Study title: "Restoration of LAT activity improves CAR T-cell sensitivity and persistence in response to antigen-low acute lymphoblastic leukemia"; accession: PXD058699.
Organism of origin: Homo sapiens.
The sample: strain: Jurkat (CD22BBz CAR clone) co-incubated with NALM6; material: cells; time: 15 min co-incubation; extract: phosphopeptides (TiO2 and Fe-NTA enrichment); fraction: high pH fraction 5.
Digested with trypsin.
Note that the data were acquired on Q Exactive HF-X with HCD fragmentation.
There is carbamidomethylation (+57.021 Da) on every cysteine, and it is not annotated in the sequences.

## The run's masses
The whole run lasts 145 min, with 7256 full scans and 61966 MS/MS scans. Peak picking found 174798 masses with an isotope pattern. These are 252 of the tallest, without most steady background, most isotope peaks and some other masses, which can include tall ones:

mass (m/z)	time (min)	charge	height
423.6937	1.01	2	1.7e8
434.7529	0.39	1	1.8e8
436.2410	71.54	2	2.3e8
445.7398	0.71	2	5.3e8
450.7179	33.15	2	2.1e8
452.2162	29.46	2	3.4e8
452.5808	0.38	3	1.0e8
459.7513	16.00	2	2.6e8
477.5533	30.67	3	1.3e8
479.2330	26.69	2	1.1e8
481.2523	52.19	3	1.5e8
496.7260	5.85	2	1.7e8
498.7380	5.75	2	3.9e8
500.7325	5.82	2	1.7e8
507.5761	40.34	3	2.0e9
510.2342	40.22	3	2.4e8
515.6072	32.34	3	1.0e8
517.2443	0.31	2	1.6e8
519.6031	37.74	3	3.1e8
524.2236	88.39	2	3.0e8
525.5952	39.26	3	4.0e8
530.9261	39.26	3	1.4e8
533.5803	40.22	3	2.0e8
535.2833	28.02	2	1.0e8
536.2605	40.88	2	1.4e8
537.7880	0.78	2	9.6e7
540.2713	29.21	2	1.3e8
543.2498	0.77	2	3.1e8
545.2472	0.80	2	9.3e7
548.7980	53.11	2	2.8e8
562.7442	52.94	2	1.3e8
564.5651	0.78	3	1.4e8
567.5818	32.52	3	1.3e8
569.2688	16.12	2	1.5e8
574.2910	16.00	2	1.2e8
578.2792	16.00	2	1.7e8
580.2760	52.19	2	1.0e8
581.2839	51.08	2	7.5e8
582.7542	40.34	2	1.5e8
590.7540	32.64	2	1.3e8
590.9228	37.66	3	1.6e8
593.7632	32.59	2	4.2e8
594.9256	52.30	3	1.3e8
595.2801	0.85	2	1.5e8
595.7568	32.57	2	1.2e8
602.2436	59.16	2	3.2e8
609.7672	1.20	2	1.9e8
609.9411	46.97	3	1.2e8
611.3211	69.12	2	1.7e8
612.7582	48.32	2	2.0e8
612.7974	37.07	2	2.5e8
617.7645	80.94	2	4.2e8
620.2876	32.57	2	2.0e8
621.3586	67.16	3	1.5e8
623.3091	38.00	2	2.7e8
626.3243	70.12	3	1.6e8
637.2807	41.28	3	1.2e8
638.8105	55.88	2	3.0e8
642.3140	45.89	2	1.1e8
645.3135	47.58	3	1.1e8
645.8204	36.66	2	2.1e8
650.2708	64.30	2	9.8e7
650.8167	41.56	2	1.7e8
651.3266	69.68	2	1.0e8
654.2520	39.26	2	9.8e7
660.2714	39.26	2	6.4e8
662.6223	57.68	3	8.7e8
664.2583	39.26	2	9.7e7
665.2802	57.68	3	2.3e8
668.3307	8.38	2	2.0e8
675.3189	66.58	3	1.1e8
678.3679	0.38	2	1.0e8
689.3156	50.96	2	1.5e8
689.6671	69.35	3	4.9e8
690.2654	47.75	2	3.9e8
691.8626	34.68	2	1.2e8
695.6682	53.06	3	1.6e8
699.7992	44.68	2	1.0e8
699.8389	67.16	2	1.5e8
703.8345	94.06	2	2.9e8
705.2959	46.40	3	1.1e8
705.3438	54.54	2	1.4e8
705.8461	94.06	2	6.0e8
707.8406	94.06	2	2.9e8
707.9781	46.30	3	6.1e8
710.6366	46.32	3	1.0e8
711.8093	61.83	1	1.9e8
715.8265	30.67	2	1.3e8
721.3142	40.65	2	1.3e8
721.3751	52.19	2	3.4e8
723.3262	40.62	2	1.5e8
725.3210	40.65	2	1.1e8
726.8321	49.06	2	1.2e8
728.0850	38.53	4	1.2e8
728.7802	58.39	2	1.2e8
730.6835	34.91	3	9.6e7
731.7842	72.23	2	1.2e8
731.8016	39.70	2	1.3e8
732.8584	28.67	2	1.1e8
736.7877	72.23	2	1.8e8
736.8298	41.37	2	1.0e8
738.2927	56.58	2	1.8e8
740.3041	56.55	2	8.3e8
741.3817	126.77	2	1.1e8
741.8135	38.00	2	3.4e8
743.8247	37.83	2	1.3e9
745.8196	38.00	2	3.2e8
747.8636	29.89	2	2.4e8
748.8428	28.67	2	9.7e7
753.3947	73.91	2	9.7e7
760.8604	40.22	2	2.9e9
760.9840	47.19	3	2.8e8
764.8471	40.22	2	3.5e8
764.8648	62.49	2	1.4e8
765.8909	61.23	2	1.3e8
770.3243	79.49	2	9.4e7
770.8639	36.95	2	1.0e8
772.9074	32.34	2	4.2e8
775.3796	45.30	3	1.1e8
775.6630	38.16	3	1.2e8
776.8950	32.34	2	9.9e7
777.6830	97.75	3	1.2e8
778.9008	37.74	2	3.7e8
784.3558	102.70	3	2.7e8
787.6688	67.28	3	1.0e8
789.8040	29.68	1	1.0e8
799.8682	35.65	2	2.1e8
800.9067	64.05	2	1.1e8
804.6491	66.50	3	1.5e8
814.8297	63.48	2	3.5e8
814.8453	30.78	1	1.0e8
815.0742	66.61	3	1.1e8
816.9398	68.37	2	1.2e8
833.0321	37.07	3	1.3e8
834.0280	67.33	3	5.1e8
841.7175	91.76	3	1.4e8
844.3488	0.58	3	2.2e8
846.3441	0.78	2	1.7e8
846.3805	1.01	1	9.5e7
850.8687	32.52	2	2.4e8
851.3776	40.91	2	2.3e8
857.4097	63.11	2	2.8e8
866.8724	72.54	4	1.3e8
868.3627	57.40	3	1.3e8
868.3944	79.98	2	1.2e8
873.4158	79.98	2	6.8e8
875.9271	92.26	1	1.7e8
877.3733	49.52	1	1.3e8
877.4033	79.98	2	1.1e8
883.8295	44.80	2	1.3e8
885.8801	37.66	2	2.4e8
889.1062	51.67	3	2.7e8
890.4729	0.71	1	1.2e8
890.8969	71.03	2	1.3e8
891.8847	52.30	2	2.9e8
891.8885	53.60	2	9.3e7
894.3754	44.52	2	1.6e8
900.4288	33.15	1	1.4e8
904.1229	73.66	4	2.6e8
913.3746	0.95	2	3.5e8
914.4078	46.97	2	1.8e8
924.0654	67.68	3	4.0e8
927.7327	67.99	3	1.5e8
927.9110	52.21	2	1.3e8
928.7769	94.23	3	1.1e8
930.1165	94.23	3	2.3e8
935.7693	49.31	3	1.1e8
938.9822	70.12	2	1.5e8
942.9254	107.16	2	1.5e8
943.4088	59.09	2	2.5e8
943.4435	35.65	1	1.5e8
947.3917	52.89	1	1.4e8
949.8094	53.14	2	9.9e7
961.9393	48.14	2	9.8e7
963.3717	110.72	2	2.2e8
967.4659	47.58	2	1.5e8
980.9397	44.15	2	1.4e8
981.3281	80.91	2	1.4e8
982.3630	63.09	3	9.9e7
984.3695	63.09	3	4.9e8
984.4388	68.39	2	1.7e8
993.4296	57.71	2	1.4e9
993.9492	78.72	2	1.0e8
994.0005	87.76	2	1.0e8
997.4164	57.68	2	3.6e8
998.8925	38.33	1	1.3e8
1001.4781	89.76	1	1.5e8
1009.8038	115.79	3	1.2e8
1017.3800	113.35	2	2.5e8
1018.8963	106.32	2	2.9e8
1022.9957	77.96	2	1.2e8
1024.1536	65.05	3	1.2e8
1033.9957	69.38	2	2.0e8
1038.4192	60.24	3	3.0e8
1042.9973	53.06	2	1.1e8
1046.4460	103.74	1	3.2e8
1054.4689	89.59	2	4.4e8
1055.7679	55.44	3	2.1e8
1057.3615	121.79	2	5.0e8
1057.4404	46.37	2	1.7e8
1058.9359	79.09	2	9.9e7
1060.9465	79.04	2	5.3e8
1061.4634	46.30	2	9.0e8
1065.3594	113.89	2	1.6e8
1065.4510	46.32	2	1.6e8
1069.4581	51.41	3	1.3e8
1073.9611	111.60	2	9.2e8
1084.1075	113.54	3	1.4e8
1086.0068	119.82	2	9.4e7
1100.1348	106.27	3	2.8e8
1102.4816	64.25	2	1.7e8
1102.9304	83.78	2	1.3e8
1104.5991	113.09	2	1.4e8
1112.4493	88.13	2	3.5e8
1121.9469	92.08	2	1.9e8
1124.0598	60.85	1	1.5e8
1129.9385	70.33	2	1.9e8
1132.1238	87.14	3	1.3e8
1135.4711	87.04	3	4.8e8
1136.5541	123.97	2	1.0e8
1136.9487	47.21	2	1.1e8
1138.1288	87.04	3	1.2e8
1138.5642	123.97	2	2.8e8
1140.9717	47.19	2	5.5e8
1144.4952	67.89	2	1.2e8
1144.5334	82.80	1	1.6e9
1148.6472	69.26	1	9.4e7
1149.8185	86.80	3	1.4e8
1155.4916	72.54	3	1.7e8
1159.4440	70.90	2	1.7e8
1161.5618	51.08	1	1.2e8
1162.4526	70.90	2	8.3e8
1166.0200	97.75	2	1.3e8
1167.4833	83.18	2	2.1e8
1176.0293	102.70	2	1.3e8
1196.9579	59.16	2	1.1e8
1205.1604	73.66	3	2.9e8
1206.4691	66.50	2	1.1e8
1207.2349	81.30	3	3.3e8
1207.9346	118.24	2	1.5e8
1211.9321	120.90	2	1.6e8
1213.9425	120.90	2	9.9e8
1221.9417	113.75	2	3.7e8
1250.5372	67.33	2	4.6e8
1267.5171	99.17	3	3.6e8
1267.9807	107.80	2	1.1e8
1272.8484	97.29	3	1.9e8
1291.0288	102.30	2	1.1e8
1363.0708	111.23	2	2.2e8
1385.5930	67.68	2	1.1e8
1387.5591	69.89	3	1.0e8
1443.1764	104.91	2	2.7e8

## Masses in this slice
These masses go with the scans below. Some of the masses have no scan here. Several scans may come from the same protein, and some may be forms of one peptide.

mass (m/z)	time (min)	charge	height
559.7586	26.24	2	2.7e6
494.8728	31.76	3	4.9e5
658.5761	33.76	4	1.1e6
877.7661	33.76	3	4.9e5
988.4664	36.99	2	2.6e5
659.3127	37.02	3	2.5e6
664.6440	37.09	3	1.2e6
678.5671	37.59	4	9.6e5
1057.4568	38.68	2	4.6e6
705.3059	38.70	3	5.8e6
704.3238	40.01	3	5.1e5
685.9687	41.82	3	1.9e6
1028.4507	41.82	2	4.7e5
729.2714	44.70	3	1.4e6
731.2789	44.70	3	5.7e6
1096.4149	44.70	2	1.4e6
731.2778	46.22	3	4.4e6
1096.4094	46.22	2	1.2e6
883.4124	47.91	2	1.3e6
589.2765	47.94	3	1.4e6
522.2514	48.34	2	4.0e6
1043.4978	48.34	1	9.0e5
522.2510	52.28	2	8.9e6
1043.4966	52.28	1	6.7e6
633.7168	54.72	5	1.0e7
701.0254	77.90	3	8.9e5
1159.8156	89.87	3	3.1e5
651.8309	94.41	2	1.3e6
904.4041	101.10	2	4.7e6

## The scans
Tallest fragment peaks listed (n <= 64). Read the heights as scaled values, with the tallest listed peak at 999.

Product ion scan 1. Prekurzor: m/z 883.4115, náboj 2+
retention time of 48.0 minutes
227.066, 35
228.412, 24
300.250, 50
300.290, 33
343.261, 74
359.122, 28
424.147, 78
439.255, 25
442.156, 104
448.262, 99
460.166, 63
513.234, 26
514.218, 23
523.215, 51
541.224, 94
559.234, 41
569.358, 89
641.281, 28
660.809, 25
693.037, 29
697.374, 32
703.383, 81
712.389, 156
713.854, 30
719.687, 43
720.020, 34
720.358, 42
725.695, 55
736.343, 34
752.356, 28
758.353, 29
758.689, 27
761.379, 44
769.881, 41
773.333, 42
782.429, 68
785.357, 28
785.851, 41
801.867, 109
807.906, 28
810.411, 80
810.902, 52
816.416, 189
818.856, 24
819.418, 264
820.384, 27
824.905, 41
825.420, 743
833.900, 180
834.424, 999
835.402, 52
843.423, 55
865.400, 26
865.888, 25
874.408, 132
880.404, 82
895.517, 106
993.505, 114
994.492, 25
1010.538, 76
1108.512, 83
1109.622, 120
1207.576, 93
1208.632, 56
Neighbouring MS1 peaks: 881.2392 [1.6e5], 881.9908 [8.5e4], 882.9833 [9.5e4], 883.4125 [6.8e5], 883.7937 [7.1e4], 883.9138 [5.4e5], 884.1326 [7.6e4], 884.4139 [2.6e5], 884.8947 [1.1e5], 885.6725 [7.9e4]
Annotation: 227.066 -> b2-H2O, 343.261 -> y2, 359.122 -> b3, 442.156 -> b4-H2O, 448.262 -> y8-H3PO4++, 460.166 -> b4, 541.224 -> b5-H2O, 559.234 -> b5, 569.358 -> y4, 641.281 -> b6-NH3, 712.389 -> y13-H3PO4++, 736.343 -> y5, 761.379 -> y13++, 773.333 -> b7, 782.429 -> y7-H3PO4, 834.424 -> precursor-H3PO4++, 874.408 -> precursor-H2O++, 880.404 -> y7, 895.517 -> y8-H3PO4, 993.505 -> y8, 1010.538 -> y9-H3PO4, 1108.512 -> y9, 1109.622 -> y10-H3PO4, 1207.576 -> y10
Ranked matches:
- EDNTVVDIGSS[+79.9663]PER[+6.0201]R[+6.0201] (high)
- EDNTVVDIGS[+79.9663]SPER[+6.0201]R[+6.0201] (very low)

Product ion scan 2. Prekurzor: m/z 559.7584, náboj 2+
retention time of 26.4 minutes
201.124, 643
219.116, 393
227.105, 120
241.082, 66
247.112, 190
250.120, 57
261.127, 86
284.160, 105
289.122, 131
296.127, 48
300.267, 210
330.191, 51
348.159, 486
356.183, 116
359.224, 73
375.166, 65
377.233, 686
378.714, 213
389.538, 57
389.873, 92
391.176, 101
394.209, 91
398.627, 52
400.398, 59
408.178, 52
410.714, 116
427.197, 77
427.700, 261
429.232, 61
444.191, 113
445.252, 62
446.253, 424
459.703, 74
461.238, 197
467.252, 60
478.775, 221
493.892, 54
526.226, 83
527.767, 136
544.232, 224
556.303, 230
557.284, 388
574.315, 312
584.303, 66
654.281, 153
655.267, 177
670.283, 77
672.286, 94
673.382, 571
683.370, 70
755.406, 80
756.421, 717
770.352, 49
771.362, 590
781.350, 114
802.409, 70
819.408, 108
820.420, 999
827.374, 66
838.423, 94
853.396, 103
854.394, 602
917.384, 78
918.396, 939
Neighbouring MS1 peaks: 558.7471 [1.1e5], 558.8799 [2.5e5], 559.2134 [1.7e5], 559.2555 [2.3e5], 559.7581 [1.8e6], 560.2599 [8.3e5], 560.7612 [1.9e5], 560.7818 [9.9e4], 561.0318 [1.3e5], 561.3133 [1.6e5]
Annotation: nothing assigned
Ranked matches: no reliable match

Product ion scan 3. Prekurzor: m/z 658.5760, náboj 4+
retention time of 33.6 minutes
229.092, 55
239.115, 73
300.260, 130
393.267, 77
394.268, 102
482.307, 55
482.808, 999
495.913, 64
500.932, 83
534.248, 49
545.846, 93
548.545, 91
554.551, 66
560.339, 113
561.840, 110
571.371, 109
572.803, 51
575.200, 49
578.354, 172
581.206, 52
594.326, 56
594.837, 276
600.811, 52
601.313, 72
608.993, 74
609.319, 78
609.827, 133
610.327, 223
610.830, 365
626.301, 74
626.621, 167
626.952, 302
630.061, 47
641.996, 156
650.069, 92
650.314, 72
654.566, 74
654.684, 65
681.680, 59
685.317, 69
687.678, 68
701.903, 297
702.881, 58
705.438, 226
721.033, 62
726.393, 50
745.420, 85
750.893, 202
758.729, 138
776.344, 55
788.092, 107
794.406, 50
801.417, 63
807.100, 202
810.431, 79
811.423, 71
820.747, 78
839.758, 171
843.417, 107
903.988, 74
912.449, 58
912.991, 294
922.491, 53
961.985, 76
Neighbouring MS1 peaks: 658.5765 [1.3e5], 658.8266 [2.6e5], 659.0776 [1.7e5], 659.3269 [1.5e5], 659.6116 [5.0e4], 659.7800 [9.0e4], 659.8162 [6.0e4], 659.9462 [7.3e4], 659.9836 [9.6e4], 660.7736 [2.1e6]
Annotation: 229.092 -> b3, 239.115 -> int(TH), 482.808 -> y8++, 500.932 -> y13+++, 600.811 -> y10-H2O++, 601.313 -> y10-NH3++, 609.319 -> y16+++, 609.827 -> y10++, 701.903 -> y13-H3PO4++, 705.438 -> y6, 721.033 -> y19+++, 745.420 -> y14-H3PO4++, 750.893 -> y13++, 758.729 -> y20+++, 794.406 -> y14++, 820.747 -> y22+++, 839.758 -> y23+++, 912.991 -> y17-H3PO4++, 961.985 -> y17++
Ranked matches:
- NGGELTHPTHSPGQSS[+79.9663]PR[+6.0201]PVISQR[+6.0201] (high)
- NGGELTHPTHSPGQS[+79.9663]SPR[+6.0201]PVISQR[+6.0201] (very low)

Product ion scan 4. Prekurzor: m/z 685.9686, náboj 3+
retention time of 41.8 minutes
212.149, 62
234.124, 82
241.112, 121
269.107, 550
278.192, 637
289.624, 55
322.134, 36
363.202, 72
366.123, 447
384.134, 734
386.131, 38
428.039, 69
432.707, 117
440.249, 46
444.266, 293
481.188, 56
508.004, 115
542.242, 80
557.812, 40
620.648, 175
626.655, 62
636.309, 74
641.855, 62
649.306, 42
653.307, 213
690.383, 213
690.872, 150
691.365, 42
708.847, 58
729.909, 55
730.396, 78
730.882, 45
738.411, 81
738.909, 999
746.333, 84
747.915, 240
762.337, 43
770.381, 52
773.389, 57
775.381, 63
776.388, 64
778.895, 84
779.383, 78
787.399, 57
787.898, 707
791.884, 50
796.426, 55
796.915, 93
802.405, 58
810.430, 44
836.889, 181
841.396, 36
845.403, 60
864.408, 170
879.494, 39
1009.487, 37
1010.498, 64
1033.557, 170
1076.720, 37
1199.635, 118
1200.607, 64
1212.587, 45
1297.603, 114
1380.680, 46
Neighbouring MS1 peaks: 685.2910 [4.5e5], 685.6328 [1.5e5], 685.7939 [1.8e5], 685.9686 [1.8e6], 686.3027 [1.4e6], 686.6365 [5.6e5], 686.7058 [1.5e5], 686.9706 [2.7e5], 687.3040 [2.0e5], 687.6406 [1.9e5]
Annotation: 241.112 -> a2, 269.107 -> b2, 278.192 -> y2, 289.624 -> b5++, 363.202 -> int(PPPA), 366.123 -> b3-H2O, 384.134 -> b3, 444.266 -> y4-H3PO4, 481.188 -> b4, 542.242 -> y4, 653.307 -> precursor-H3PO4+++, 708.847 -> b13-H3PO4++, 746.333 -> b7, 773.389 -> y6-H3PO4, 787.898 -> y14-H3PO4++, 836.889 -> y14++, 1212.587 -> y10-H3PO4, 1380.680 -> y12-H3PO4
Ranked matches:
- HMDPPPAPVQDR[+6.0201]S[+79.9663]PS[+79.9663]PR[+6.0201] (very high)

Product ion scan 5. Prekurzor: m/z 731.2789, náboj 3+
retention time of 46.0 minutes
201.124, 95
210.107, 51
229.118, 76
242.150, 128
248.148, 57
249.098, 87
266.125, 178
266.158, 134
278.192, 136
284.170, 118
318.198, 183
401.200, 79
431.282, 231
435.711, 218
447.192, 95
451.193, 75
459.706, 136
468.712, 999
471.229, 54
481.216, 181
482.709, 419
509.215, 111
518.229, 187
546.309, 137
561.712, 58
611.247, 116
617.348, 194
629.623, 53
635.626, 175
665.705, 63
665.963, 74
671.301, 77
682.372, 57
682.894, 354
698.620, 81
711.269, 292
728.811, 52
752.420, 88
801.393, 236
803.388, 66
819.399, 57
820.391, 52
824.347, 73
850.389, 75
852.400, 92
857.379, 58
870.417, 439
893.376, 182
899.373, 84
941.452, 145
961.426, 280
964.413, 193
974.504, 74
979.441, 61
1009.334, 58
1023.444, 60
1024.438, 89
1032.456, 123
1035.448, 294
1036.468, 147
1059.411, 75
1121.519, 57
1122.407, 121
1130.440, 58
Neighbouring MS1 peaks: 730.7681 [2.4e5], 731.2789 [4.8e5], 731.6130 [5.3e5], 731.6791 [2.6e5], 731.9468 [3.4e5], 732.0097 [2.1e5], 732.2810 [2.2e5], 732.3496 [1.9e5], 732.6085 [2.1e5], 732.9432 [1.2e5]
Annotation: 201.124 -> int(DL-CO), 229.118 -> int(DL), 249.098 -> b2-NH3, 266.125 -> b2, 318.198 -> y2, 401.200 -> y7-H3PO4++, 431.282 -> y3, 447.192 -> b8-H3PO4++, 481.216 -> y8-H3PO4++, 482.709 -> b9-H3PO4++, 509.215 -> b4, 518.229 -> b10-H3PO4++, 546.309 -> y4, 617.348 -> y5, 698.620 -> precursor-H3PO4+++, 711.269 -> b6, 801.393 -> y7-H3PO4, 824.347 -> b7, 893.376 -> b8-H3PO4, 899.373 -> y7, 961.426 -> y8-H3PO4, 964.413 -> b9-H3PO4, 1032.456 -> y9-H3PO4, 1035.448 -> b10-H3PO4, 1059.411 -> y8, 1130.440 -> y9
Ranked matches:
- HQQDSDLS[+79.9663]AACS[+79.9663]DADLHR[+6.0201] (very high)

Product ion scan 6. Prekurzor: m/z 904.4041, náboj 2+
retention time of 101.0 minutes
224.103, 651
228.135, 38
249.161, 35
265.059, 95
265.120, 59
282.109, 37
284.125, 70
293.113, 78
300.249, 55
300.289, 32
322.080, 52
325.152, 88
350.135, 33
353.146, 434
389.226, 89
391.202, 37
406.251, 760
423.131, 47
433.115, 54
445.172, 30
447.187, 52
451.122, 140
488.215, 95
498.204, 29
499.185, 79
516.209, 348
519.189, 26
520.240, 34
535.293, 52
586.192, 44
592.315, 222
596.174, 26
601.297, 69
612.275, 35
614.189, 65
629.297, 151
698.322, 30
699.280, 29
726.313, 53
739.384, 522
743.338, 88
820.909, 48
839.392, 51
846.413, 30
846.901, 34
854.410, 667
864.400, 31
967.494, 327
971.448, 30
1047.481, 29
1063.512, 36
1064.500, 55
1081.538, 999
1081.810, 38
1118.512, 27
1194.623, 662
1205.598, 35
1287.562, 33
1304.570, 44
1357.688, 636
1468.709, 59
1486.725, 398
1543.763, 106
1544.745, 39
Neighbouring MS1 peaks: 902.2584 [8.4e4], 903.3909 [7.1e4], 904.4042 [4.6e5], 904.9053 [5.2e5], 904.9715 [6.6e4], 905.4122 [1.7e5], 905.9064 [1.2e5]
Annotation: 224.103 -> b3-H3PO4, 228.135 -> int(IN), 265.059 -> b2, 265.120 -> int(EY-CO), 284.125 -> int(PGE), 293.113 -> int(EY), 322.080 -> b3, 350.135 -> int(GEY), 353.146 -> b4-H3PO4, 389.226 -> y4-NH3, 406.251 -> y4, 423.131 -> a4, 433.115 -> b4-H2O, 447.187 -> int(PGEY), 451.122 -> b4, 516.209 -> b5-H3PO4, 520.240 -> int(EYIN), 535.293 -> y5, 586.192 -> a5, 592.315 -> y6, 596.174 -> b5-H2O, 614.189 -> b5, 629.297 -> b6-H3PO4, 739.384 -> y7, 743.338 -> b7-H3PO4, 820.909 -> y15++, 854.410 -> y8, 967.494 -> y9, 971.448 -> b9-H3PO4, 1081.538 -> y10, 1118.512 -> b10-H3PO4, 1194.623 -> y11, 1304.570 -> b12-H3PO4, 1357.688 -> y12, 1468.709 -> y13-H2O, 1486.725 -> y13, 1543.763 -> y14
Ranked matches:
- S[+79.9663]PGEYINIDFGEPGAR[+6.0201] (very high)

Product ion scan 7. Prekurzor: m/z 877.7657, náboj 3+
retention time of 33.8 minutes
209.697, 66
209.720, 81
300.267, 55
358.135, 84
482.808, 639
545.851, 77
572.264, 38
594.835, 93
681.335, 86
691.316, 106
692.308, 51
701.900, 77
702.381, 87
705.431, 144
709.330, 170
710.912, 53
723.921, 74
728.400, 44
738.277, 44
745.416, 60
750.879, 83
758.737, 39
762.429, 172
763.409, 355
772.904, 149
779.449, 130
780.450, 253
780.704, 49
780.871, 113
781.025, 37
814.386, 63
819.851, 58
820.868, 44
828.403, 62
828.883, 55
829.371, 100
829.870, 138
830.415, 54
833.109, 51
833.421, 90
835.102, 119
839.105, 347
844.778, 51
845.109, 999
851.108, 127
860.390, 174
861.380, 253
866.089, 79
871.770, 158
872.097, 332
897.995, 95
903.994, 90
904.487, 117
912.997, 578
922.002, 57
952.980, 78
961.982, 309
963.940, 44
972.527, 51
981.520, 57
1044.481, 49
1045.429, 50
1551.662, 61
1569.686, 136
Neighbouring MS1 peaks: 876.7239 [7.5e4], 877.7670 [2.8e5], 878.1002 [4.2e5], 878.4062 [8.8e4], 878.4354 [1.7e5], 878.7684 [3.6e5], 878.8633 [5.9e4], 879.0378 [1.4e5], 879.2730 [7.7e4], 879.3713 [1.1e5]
Same neutral mass as scan 3, at another charge and at about the same time. Recurring here: that scan's y6, y8++, y13++ and y17++.
Annotation: 358.135 -> b4, 482.808 -> y8++, 572.264 -> b6, 691.316 -> b7-H2O, 692.308 -> b7-NH3, 701.900 -> y13-H3PO4++, 705.431 -> y6, 709.330 -> b7, 745.416 -> y14-H3PO4++, 750.879 -> y13++, 845.109 -> precursor-H3PO4+++, 871.770 -> precursor-H2O+++, 872.097 -> precursor-NH3+++, 912.997 -> y17-H3PO4++, 952.980 -> y17-H2O++, 961.982 -> y17++, 963.940 -> b18++, 981.520 -> y18-H3PO4++, 1044.481 -> b10, 1569.686 -> b16-H3PO4
Ranked matches:
- NGGELTHPTHSPGQSS[+79.9663]PR[+6.0201]PVISQR[+6.0201] (moderate)
- NGGELTHPTHS[+79.9663]PGQSSPR[+6.0201]PVISQR[+6.0201] (very low)
- NGGELTHPTHSPGQS[+79.9663]SPR[+6.0201]PVISQR[+6.0201] (very low)

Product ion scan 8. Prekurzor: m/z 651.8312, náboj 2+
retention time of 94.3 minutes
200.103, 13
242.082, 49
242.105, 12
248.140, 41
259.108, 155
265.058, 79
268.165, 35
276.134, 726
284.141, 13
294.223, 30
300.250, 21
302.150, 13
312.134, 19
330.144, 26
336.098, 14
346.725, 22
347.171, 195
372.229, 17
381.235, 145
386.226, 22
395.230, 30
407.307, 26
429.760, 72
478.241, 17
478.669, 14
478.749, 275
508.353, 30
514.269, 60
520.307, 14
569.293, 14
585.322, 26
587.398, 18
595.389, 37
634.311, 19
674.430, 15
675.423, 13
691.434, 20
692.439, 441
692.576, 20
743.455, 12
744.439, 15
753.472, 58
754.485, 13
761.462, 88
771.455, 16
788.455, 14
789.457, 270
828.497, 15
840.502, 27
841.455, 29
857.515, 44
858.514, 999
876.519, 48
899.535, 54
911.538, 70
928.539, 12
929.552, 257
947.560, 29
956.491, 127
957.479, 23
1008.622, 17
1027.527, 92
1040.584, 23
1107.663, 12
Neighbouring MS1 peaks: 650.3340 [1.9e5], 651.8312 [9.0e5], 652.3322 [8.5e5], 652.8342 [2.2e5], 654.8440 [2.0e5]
Annotation: 200.103 -> int(QA), 248.140 -> a2, 259.108 -> b2-NH3, 265.058 -> int(PS[+79.9663]), 276.134 -> b2, 294.223 -> y2, 330.144 -> b3-NH3, 336.098 -> int(APS[+79.9663]), 346.725 -> y6++, 347.171 -> b3, 381.235 -> y7-H3PO4++, 407.307 -> y3, 429.760 -> y8-H3PO4++, 478.749 -> y8++, 508.353 -> y4, 514.269 -> y9++, 569.293 -> y10-H2O++, 595.389 -> y5, 674.430 -> y6-H2O, 692.439 -> y6, 761.462 -> y7-H3PO4, 858.514 -> y8-H3PO4, 929.552 -> y9-H3PO4, 956.491 -> y8, 1027.527 -> y9
Ranked matches:
- FQAPS[+79.9663]PSTLLR[+6.0201] (very high)

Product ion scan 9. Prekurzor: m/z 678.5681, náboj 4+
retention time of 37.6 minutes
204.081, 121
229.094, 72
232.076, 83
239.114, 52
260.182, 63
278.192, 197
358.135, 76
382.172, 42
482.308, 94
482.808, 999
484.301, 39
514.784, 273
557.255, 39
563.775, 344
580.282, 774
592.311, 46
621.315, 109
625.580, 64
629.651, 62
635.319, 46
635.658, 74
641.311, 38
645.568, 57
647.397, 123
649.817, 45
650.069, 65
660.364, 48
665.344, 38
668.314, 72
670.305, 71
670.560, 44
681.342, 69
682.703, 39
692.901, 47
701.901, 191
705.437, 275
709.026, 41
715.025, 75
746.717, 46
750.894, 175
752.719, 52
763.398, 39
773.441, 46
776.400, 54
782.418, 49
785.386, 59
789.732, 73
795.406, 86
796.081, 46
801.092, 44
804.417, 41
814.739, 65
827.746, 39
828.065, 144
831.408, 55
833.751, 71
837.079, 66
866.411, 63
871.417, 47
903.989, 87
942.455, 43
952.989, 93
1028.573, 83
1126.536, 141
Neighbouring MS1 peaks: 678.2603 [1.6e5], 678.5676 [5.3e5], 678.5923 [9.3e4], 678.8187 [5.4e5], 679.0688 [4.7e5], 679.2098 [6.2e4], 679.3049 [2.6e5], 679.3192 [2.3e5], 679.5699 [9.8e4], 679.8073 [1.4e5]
Relative to scan 3, this peptide measures about 79.97 Da heavier. Shared peaks include scan 3's b3, y6, y8++ and y13++. Shifted by that mass, divided by the ion's charge: scan 3's y20+++ to 785.386, y23+++ to 866.411.
Annotation: 229.094 -> b3, 358.135 -> b4, 482.808 -> y8++, 557.255 -> b11-H3PO4++, 665.344 -> y11-NH3++, 668.314 -> y17+++, 701.901 -> y13-H3PO4++, 705.437 -> y6, 750.894 -> y13++, 785.386 -> y20+++, 866.411 -> y23+++, 952.989 -> y17-H3PO4++
Ranked matches:
- NGGELTHPTHS[+79.9663]PGQSS[+79.9663]PR[+6.0201]PVISQR[+6.0201] (low)
- NGGELTHPT[+79.9663]HSPGQSS[+79.9663]PR[+6.0201]PVISQR[+6.0201] (very low)

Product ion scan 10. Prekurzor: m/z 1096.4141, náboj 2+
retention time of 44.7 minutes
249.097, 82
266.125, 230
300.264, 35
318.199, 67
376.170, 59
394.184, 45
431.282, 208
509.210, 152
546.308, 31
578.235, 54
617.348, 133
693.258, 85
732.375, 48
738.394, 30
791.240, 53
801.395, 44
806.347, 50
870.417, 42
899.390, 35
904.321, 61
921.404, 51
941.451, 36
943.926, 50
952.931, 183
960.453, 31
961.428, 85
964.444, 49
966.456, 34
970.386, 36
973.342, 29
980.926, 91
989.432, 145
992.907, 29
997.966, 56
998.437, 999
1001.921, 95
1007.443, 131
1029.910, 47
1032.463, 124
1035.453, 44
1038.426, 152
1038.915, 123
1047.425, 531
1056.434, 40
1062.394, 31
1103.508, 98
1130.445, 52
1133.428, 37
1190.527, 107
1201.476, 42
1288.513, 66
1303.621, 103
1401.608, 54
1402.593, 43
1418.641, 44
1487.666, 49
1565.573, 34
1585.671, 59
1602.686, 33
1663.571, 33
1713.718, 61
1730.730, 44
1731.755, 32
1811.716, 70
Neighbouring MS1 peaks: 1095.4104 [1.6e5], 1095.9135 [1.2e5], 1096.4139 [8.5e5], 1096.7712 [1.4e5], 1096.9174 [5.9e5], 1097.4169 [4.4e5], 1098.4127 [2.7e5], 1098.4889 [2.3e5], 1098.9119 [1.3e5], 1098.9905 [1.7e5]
The same neutral mass as scan 5, in a different charge state. A modification may sit on another residue here, which would move the fragments between the two sites. The peaks in common include scan 5's b2, b4, y2, y3, y4, y5 and y9.
Annotation: 249.097 -> b2-NH3, 266.125 -> b2, 318.199 -> y2, 376.170 -> b3-H2O, 394.184 -> b3, 431.282 -> y3, 509.210 -> b4, 546.308 -> y4, 578.235 -> b5-H3PO4, 617.348 -> y5, 693.258 -> b6-H3PO4, 732.375 -> y6, 791.240 -> b6, 801.395 -> y7-H3PO4, 806.347 -> b7-H3PO4, 904.321 -> b7, 961.428 -> y8-H3PO4, 973.342 -> b8-H2O, 1032.463 -> y9-H3PO4, 1035.453 -> b10-H3PO4, 1047.425 -> precursor-H3PO4++, 1062.394 -> b9, 1103.508 -> y10-H3PO4, 1130.445 -> y9, 1133.428 -> b10, 1190.527 -> y11-H3PO4, 1201.476 -> y10, 1288.513 -> y11, 1303.621 -> y12-H3PO4, 1401.608 -> y12, 1418.641 -> y13-H3PO4, 1663.571 -> b15-H3PO4
Ranked matches:
- HQQDS[+79.9663]DLSAACS[+79.9663]DADLHR[+6.0201] (very high)

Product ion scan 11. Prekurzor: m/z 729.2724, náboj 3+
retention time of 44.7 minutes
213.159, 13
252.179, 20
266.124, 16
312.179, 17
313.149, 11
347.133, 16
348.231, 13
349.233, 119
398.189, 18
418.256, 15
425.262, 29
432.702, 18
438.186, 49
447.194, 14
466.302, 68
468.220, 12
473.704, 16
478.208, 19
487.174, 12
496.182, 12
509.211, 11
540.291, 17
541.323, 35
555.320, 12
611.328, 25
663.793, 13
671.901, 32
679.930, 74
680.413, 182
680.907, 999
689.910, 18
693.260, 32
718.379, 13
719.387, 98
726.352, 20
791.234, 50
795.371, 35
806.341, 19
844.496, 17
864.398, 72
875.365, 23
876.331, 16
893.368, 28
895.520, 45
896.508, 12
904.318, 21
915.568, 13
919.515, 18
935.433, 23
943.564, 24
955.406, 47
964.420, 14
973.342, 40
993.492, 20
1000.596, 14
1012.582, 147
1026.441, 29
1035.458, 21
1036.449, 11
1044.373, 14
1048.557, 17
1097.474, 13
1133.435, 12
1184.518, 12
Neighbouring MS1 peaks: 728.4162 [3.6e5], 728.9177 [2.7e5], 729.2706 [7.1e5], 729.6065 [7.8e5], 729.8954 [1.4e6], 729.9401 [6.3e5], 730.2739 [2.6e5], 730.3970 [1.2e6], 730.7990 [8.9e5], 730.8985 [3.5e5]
Compared with scan 10, this peptide measures about 6.02 Da lighter. Shared peaks include that scan's b2, b4, b6, b7 and b10. Shifted by that mass: that scan's y2 to 312.179, y3 to 425.262, y4 to 540.291, y5 to 611.328, y6 to 726.352.
Annotation: 266.124 -> b2, 312.179 -> y2, 347.133 -> b6-H3PO4++, 398.189 -> y7-H3PO4++, 425.262 -> y3, 447.194 -> b8-H3PO4++, 478.208 -> y8-H3PO4++, 487.174 -> b8-H2O++, 496.182 -> b8++, 509.211 -> b4, 540.291 -> y4, 611.328 -> y5, 693.260 -> b6-H3PO4, 726.352 -> y6, 791.234 -> b6, 795.371 -> y7-H3PO4, 806.341 -> b7-H3PO4, 876.331 -> y7-NH3, 893.368 -> y7, 904.318 -> b7, 955.406 -> y8-H3PO4, 964.420 -> b9-H3PO4, 973.342 -> b8-H2O, 1026.441 -> y9-H3PO4, 1035.458 -> b10-H3PO4, 1044.373 -> b9-H2O, 1097.474 -> y10-H3PO4, 1133.435 -> b10, 1184.518 -> y11-H3PO4
Ranked matches:
- HQQDS[+79.9663]DLSAACS[+79.9663]DADLHR (very high)

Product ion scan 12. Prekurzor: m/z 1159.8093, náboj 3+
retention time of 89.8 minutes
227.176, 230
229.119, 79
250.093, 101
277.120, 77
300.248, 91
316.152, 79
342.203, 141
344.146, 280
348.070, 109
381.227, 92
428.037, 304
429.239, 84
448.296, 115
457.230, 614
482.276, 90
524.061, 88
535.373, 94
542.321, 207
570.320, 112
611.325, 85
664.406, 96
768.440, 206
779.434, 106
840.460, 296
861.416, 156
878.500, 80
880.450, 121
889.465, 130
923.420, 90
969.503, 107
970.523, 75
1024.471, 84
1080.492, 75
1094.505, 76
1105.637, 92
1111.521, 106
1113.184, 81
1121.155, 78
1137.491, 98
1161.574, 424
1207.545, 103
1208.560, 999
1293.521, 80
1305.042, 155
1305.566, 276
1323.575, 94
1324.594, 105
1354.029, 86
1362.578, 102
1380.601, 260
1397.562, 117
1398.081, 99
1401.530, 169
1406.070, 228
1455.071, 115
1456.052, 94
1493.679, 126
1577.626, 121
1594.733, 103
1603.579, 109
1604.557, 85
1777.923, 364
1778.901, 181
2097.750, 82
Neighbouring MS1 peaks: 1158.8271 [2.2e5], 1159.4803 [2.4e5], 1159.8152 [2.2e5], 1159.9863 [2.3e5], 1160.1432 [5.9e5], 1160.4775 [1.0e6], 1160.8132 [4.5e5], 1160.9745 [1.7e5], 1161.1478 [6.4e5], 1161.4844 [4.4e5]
Annotation: 227.176 -> b2, 229.119 -> int(LD), 316.152 -> int(DIS), 342.203 -> b3, 344.146 -> int(LDD), 381.227 -> y3, 457.230 -> b4, 482.276 -> y4, 542.321 -> a5, 570.320 -> b5, 611.325 -> y5, 861.416 -> y7, 923.420 -> y17++, 1024.471 -> y8, 1111.521 -> y9, 1137.491 -> y21-H3PO4++, 1208.560 -> y10, 1305.042 -> y24-H3PO4++, 1305.566 -> y11-H2O, 1323.575 -> y11, 1354.029 -> y24++, 1362.578 -> y12-H2O, 1380.601 -> y12, 1493.679 -> y13, 1594.733 -> y14
Ranked matches:
- LLDDISNGYDDS[+79.9663]EDGGHTLGDPSYSYETTEK[+4.0251] (high)

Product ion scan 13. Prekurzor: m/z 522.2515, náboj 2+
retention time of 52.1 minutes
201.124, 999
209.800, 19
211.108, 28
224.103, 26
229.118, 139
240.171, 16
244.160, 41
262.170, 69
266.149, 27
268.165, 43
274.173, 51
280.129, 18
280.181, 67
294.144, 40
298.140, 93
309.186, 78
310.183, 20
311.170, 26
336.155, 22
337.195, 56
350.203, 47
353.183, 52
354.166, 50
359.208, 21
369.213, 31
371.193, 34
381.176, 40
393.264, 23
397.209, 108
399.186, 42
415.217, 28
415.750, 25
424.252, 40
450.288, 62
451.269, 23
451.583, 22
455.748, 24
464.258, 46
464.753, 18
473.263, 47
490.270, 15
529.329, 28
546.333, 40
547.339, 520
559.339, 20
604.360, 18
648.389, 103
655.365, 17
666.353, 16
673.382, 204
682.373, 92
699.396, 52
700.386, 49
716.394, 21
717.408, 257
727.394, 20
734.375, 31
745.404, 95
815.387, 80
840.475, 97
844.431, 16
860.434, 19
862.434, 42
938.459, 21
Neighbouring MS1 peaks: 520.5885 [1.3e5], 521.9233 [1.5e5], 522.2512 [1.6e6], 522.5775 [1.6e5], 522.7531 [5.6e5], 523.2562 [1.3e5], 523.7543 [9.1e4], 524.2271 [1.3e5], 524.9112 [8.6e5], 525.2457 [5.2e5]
Annotation: 201.124 -> a2, 211.108 -> b2-H2O, 229.118 -> b2, 262.170 -> y2-H2O, 268.165 -> int(PGL), 274.173 -> y5++, 280.181 -> y2, 298.140 -> b3-H3PO4, 359.208 -> y7-H3PO4++, 369.213 -> int(TPGL), 393.264 -> y3, 397.209 -> int(PGLE), 399.186 -> b4-H3PO4, 415.750 -> y8-H3PO4++, 450.288 -> y4, 473.263 -> precursor-H3PO4++, 529.329 -> y5-H2O, 547.339 -> y5, 648.389 -> y6, 666.353 -> b7-H3PO4, 717.408 -> y7-H3PO4, 815.387 -> y7
Ranked matches:
- DLS[+79.9663]TPGLEK[+4.0251] (very high)

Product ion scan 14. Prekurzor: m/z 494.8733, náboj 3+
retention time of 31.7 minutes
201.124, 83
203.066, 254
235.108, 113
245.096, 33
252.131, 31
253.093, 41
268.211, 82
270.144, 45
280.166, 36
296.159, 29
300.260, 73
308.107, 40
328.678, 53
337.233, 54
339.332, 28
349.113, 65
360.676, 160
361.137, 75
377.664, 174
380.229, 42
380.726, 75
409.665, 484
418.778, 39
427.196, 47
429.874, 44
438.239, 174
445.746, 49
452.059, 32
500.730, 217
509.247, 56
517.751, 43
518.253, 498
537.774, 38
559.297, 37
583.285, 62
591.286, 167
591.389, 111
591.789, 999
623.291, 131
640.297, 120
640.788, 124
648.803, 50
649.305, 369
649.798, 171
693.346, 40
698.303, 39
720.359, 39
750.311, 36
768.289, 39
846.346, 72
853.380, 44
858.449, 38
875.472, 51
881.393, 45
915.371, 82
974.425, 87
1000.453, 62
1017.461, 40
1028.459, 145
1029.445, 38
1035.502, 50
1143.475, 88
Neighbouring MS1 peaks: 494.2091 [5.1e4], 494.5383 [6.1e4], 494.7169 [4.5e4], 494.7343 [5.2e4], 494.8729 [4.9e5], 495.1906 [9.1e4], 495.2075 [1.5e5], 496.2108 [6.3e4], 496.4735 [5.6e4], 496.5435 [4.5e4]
Annotation: nothing assigned
Ranked matches: no confident match

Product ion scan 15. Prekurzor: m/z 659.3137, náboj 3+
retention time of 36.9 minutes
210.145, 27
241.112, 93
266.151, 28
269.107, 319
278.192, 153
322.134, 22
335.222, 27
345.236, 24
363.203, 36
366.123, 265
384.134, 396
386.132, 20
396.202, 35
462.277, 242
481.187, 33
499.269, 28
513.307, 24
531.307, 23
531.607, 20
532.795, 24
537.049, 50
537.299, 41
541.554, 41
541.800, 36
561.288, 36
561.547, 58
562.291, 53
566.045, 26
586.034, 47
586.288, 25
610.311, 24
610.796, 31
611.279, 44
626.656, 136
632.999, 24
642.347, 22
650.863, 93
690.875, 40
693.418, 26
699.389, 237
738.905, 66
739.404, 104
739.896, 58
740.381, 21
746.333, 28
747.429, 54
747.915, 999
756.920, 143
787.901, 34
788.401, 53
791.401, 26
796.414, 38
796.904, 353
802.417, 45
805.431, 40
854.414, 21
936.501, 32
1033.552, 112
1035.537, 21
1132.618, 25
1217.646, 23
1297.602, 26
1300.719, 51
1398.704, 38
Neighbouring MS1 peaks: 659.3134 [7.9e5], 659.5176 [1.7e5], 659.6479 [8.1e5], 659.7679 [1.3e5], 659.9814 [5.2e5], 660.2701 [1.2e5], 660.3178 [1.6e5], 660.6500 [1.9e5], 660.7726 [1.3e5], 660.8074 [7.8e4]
Compared with scan 4, this peptide measures about 79.96 Da lighter. Shared peaks include scan 4's b2, b3, b4, b7 and y2. Moved by the same mass, divided by the ion's charge: scan 4's y4 to 462.277, y14++ to 796.904.
Annotation: 241.112 -> a2, 266.151 -> y5-H3PO4++, 269.107 -> b2, 278.192 -> y2, 363.203 -> int(PPPA), 366.123 -> b3-H2O, 384.134 -> b3, 396.202 -> y6++, 462.277 -> y4, 481.187 -> b4, 531.607 -> y14+++, 626.656 -> precursor-H3PO4+++, 650.863 -> y12-H3PO4++, 693.418 -> y6-H3PO4, 699.389 -> y13-H3PO4++, 746.333 -> b7, 747.915 -> y14-H3PO4++, 787.901 -> y14-H2O++, 788.401 -> y14-H2O++ 13C, 791.401 -> y6, 796.904 -> y14++, 805.431 -> y15-H3PO4++, 854.414 -> y15++, 936.501 -> y8-H3PO4, 1132.618 -> y10-H3PO4, 1300.719 -> y12-H3PO4, 1398.704 -> y12
Ranked matches:
- HMDPPPAPVQDR[+6.0201]S[+79.9663]PSPR[+6.0201] (high)
- HMDPPPAPVQDR[+6.0201]SPS[+79.9663]PR[+6.0201] (very low)

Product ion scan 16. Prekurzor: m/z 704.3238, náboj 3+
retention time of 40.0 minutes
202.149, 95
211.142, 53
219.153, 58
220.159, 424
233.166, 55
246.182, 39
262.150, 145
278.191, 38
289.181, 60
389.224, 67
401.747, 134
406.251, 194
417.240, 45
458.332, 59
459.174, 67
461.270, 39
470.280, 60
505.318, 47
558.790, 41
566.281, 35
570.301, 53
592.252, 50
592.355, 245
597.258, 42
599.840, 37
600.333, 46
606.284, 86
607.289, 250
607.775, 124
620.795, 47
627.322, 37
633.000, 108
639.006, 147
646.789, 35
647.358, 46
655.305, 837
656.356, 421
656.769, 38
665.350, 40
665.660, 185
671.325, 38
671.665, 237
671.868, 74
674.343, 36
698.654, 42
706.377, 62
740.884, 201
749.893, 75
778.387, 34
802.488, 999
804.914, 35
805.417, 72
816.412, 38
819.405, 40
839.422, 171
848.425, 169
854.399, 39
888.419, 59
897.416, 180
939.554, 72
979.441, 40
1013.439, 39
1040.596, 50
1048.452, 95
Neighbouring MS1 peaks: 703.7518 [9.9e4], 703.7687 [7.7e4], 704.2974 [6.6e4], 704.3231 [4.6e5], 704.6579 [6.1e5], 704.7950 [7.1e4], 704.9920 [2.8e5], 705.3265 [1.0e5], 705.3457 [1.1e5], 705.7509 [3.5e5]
Annotation: 202.149 -> b2-H2O, 211.142 -> int(PI), 220.159 -> b2, 289.181 -> b3-H3PO4, 389.224 -> y4-NH3, 401.747 -> y8++, 406.251 -> y4, 417.240 -> b4-H3PO4, 461.270 -> y9-H2O++, 470.280 -> y9++, 505.318 -> y5, 592.355 -> y6, 599.840 -> y12++, 671.665 -> precursor-H3PO4+++, 671.868 -> y14++, 698.654 -> precursor-NH3+++, 706.377 -> y15-H3PO4++, 749.893 -> y16-H3PO4++, 802.488 -> y8, 854.399 -> y17-NH3++, 897.416 -> y18-H3PO4++, 939.554 -> y9, 1040.596 -> y10
Ranked matches:
- SK[+4.0251]S[+79.9663]QSS[+79.9663]GSSATHPISVPGAR[+6.0201] (moderate)
- SK[+4.0251]S[+79.9663]QS[+79.9663]SGSSATHPISVPGAR[+6.0201] (very low)
- SK[+4.0251]S[+79.9663]QSSGS[+79.9663]SATHPISVPGAR[+6.0201] (very low)

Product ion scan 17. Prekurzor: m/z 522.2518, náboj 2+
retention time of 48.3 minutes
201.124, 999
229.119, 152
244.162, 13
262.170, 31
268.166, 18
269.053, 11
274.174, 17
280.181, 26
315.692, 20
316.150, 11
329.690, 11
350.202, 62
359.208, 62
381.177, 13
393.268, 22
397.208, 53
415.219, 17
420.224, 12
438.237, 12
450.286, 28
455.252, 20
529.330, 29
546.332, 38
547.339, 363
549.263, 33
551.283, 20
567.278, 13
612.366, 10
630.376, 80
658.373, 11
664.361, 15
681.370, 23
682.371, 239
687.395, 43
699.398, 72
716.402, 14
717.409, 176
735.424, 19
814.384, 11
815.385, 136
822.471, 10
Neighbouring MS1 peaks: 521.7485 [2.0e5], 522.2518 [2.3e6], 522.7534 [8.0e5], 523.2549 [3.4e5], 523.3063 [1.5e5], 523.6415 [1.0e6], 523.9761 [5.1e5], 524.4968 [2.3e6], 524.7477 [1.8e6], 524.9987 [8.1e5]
Same precursor as scan 13, but 4 min earlier. A modification may sit on another residue here, which would move the fragments between the two sites. Shared peaks include scan 13's b2, y2, y3, y4, y5, y5++ and y7.
Annotation: 201.124 -> a2, 229.119 -> b2, 262.170 -> y2-H2O, 268.166 -> int(PGL), 269.053 -> int(ST[+79.9663]), 274.174 -> y5++, 280.181 -> y2, 315.692 -> y6-H3PO4++, 316.150 -> b3, 359.208 -> y7-H3PO4++, 393.268 -> y3, 397.208 -> int(PGLE), 450.286 -> y4, 529.330 -> y5-H2O, 547.339 -> y5, 630.376 -> y6-H3PO4, 717.409 -> y7-H3PO4, 815.385 -> y7
Ranked matches:
- DLST[+79.9663]PGLEK[+4.0251] (very high)

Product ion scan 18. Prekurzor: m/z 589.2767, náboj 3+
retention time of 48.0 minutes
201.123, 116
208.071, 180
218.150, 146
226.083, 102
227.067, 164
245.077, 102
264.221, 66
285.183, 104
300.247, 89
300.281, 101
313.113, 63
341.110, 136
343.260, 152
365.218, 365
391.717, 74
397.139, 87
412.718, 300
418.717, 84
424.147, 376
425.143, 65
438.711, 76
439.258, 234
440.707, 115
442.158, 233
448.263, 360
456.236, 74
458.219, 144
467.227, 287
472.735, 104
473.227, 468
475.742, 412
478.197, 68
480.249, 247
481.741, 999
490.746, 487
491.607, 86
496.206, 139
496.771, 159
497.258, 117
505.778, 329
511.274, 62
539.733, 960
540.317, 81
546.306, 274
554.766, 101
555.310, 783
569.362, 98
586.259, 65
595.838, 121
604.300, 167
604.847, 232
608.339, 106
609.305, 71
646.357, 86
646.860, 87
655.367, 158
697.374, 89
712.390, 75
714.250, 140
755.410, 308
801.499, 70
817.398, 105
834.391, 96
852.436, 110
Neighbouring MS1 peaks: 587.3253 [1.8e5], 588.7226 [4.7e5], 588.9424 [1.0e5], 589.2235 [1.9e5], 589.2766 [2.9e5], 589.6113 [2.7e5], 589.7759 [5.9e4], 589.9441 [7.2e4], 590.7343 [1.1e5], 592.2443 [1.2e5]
Annotation: 227.067 -> b2-H2O, 245.077 -> b2, 285.183 -> y4++, 341.110 -> b3-H2O, 343.260 -> y2, 391.717 -> y7-H3PO4++, 425.143 -> int(IGSS[+79.9663]), 440.707 -> y7++, 442.158 -> b4-H2O, 448.263 -> y8-H3PO4++, 497.258 -> y8++, 505.778 -> y9-H3PO4++, 554.766 -> y9++, 555.310 -> y10-H3PO4++, 569.362 -> y4, 604.300 -> y10++, 604.847 -> y11-H3PO4++, 655.367 -> y12-H3PO4++, 712.390 -> y13-H3PO4++
Ranked matches:
- EDNTVVDIGSS[+79.9663]PER[+6.0201]R[+6.0201] (moderate)
- EDNTVVDIGS[+79.9663]SPER[+6.0201]R[+6.0201] (very low)

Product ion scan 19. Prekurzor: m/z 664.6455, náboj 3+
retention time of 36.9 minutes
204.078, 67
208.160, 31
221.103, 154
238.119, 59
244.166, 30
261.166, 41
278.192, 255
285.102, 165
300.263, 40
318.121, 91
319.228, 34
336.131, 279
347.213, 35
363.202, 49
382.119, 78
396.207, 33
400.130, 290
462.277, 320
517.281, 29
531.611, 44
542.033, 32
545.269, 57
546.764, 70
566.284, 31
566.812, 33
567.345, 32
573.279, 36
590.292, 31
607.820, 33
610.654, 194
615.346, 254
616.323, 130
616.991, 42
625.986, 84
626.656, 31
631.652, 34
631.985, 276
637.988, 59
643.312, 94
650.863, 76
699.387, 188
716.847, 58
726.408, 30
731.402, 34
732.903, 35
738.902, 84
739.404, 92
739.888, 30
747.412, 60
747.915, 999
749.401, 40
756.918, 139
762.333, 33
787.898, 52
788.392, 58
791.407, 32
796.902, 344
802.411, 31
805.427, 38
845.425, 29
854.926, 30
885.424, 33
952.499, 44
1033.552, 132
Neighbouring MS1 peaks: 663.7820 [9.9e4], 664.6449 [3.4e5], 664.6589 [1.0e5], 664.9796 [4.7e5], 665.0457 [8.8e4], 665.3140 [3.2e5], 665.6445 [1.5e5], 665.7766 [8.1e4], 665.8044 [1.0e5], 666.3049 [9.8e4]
Relative to scan 15, the neutral mass is about 16.00 Da heavier. Shared peaks include that scan's y2, y4, y6, y6++ and y14++. Moved by the same mass: scan 15's b2 to 285.102, b3 to 400.130, b7 to 762.333.
Annotation: 221.103 -> b2-CH4SO, 261.166 -> y2-NH3, 278.192 -> y2, 285.102 -> b2, 336.131 -> b3-CH4SO, 347.213 -> y3-H2O, 363.202 -> int(PPPA), 382.119 -> b3-H2O, 396.207 -> y6++, 400.130 -> b3, 462.277 -> y4, 566.812 -> y10-H3PO4++, 631.985 -> precursor-H3PO4+++, 643.312 -> precursor-CH4SO+++, 650.863 -> y12-H3PO4++, 699.387 -> y13-H3PO4++, 716.847 -> b13-H3PO4++, 747.915 -> y14-H3PO4++, 762.333 -> b7, 787.898 -> y14-H2O++, 788.392 -> y14-NH3++, 791.407 -> y6, 796.902 -> y14++, 805.427 -> y15-H3PO4++, 845.425 -> y15-H2O++
Ranked matches:
- HM[+15.9949]DPPPAPVQDR[+6.0201]S[+79.9663]PSPR[+6.0201] (high)
- HM[+15.9949]DPPPAPVQDR[+6.0201]SPS[+79.9663]PR[+6.0201] (very low)

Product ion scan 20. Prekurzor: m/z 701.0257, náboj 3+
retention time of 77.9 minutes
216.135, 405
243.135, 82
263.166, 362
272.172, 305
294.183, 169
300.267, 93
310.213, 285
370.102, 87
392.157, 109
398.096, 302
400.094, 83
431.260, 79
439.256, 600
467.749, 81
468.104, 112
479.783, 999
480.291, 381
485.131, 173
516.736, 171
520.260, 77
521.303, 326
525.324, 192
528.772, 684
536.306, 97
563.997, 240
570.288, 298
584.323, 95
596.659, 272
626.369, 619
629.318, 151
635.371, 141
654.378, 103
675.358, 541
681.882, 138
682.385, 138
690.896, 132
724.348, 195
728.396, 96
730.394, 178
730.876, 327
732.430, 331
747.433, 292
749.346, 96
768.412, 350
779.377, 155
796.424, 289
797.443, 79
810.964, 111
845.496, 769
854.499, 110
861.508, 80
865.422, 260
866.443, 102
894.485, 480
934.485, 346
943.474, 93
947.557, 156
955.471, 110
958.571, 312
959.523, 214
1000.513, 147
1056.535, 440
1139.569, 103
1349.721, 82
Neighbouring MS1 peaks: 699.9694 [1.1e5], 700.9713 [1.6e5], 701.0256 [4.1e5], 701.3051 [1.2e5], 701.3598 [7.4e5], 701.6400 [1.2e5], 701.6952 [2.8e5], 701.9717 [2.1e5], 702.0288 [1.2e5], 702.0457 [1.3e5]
Annotation: 216.135 -> b2, 243.135 -> int(LE), 263.166 -> y4++, 272.172 -> y2, 310.213 -> int(PVL), 392.157 -> int(PLT[+79.9663]), 431.260 -> y8-H3PO4++, 439.256 -> int(PVLE), 479.783 -> y9-H3PO4++, 520.260 -> y9-NH3++, 525.324 -> y4, 528.772 -> y9++, 536.306 -> int(PVLEP), 570.288 -> y10-H3PO4++, 629.318 -> y16+++, 654.378 -> b6, 675.358 -> y12-H3PO4++, 724.348 -> y12++, 749.346 -> y6, 796.424 -> y14-H3PO4++, 861.508 -> y8-H3PO4, 894.485 -> y16-H3PO4++, 943.474 -> y16++, 947.557 -> b9-H3PO4, 955.471 -> b17-NH3++, 1056.535 -> y9, 1139.569 -> y10-H3PO4, 1349.721 -> y12-H3PO4
Ranked matches:
- SKPVLEPLT[+79.9663]PPLGS[+79.9663]PRPR (very high)

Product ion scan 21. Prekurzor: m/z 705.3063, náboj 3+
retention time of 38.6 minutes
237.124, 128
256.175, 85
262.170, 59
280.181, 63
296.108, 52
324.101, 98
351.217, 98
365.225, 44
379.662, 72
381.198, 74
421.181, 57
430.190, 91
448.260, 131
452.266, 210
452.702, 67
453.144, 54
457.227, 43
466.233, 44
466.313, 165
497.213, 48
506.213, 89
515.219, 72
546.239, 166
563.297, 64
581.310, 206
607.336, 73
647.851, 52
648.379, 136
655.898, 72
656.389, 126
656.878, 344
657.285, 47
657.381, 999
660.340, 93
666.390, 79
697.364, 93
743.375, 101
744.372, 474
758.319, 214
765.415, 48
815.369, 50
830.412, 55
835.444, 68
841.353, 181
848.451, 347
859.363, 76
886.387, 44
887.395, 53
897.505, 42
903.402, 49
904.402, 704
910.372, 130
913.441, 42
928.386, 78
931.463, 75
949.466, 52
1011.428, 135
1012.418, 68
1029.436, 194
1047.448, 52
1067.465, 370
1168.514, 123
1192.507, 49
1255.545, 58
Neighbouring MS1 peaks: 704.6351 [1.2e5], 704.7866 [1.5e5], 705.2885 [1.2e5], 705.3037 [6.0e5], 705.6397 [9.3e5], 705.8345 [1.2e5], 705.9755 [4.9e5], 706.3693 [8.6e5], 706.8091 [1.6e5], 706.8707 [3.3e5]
Annotation: 262.170 -> y2-H2O, 280.181 -> y2, 296.108 -> int(YC-CO), 324.101 -> int(YC), 351.217 -> y3, 365.225 -> b3, 379.662 -> b6++, 381.198 -> b7-H3PO4++, 421.181 -> b7-H2O++, 430.190 -> b7++, 448.260 -> b4-H3PO4, 452.266 -> y4, 452.702 -> y7++, 453.144 -> int(CYE), 515.219 -> b9-H2O++, 546.239 -> b4, 563.297 -> y5-H2O, 581.310 -> y5, 660.340 -> b6-H3PO4, 744.372 -> y6, 758.319 -> b6, 841.353 -> b7-H2O, 859.363 -> b7, 886.387 -> y7-H2O, 904.402 -> y7, 928.386 -> b8-H2O, 949.466 -> b9-H3PO4, 1029.436 -> b9-H2O, 1047.448 -> b9, 1067.465 -> y8, 1168.514 -> y9, 1192.507 -> b10-H2O, 1255.545 -> y10
Ranked matches:
- TTR[+6.0201]T[+79.9663]PDTSTYCYETAEK[+4.0251] (high)
- TT[+79.9663]R[+6.0201]TPDTSTYCYETAEK[+4.0251] (very low)

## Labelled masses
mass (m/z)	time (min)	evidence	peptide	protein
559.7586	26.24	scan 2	unlabelled	-
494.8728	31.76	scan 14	unlabelled	-
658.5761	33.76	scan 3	NGGELTHPTHSPGQSS[+79.9663]PR[+6.0201]PVISQR[+6.0201] (site uncertain)	USP42
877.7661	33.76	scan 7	NGGELTHPTHSPGQSS[+79.9663]PR[+6.0201]PVISQR[+6.0201] (site uncertain)	USP42
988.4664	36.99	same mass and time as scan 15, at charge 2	HMDPPPAPVQDR[+6.0201]S[+79.9663]PSPR[+6.0201] (site uncertain)	MAP1B
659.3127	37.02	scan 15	HMDPPPAPVQDR[+6.0201]S[+79.9663]PSPR[+6.0201] (site uncertain)	MAP1B
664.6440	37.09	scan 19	HM[+15.9949]DPPPAPVQDR[+6.0201]S[+79.9663]PSPR[+6.0201] (site uncertain)	MAP1B
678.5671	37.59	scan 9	NGGELTHPTHS[+79.9663]PGQSS[+79.9663]PR[+6.0201]PVISQR[+6.0201] (uncertain)	USP42, if the peptide is right
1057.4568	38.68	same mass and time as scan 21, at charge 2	TTR[+6.0201]T[+79.9663]PDTSTYCYETAEK[+4.0251] (site uncertain)	MAP1B
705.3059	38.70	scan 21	TTR[+6.0201]T[+79.9663]PDTSTYCYETAEK[+4.0251] (site uncertain)	MAP1B
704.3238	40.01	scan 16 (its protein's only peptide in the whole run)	SK[+4.0251]S[+79.9663]QSS[+79.9663]GSSATHPISVPGAR[+6.0201] (site uncertain)	IRS2 (rests on one peptide)
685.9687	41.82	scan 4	HMDPPPAPVQDR[+6.0201]S[+79.9663]PS[+79.9663]PR[+6.0201]	MAP1B
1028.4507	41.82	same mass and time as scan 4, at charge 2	HMDPPPAPVQDR[+6.0201]S[+79.9663]PS[+79.9663]PR[+6.0201]	MAP1B
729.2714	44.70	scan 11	HQQDS[+79.9663]DLSAACS[+79.9663]DADLHR	USP42
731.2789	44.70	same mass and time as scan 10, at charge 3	HQQDS[+79.9663]DLSAACS[+79.9663]DADLHR[+6.0201]	USP42
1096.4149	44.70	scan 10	HQQDS[+79.9663]DLSAACS[+79.9663]DADLHR[+6.0201]	USP42
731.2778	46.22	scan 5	HQQDSDLS[+79.9663]AACS[+79.9663]DADLHR[+6.0201]	USP42
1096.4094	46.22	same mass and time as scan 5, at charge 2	HQQDSDLS[+79.9663]AACS[+79.9663]DADLHR[+6.0201]	USP42
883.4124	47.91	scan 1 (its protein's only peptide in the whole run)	EDNTVVDIGSS[+79.9663]PER[+6.0201]R[+6.0201] (site uncertain)	ZNF875 (rests on one peptide)
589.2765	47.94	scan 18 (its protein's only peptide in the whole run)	EDNTVVDIGSS[+79.9663]PER[+6.0201]R[+6.0201] (site uncertain)	ZNF875 (rests on one peptide)
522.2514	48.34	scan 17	DLST[+79.9663]PGLEK[+4.0251]	MAP1B
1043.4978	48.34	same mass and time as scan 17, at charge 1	DLST[+79.9663]PGLEK[+4.0251]	MAP1B
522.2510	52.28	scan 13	DLS[+79.9663]TPGLEK[+4.0251]	MAP1B
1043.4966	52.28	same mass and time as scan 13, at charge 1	DLS[+79.9663]TPGLEK[+4.0251]	MAP1B
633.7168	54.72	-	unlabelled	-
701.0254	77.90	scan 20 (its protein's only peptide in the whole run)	SKPVLEPLT[+79.9663]PPLGS[+79.9663]PRPR	PLEKHG2 (rests on one peptide)
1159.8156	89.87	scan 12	LLDDISNGYDDS[+79.9663]EDGGHTLGDPSYSYETTEK[+4.0251]	MAP1B
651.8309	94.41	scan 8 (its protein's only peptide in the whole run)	FQAPS[+79.9663]PSTLLR[+6.0201]	INTS5 (rests on one peptide)
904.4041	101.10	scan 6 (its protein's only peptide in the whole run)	S[+79.9663]PGEYINIDFGEPGAR[+6.0201]	IRS2 (rests on one peptide)

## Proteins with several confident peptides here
- Scans 3, 5, 7, 10 and 11: 2 peptides of Ubiquitin carboxyl-terminal hydrolase 42 (USP42, Q9H9J4). These scans cover residues 417-440 and 1215-1232 of its 1324 residues. Scan 9 may belong here too.
- Scans 4, 12, 13, 15, 17, 19 and 21: 4 peptides of Microtubule-associated protein 1B (MAP1B, P46821). These scans cover residues 1850-1858, 1983-2013, 2031-2047 and 2197-2213 of its 2468 residues.
- Scans 6 and 16: 2 peptides of Insulin receptor substrate 2 (IRS2, Q9Y4H2). These scans cover residues 304-323 and 915-930 of its 1338 residues.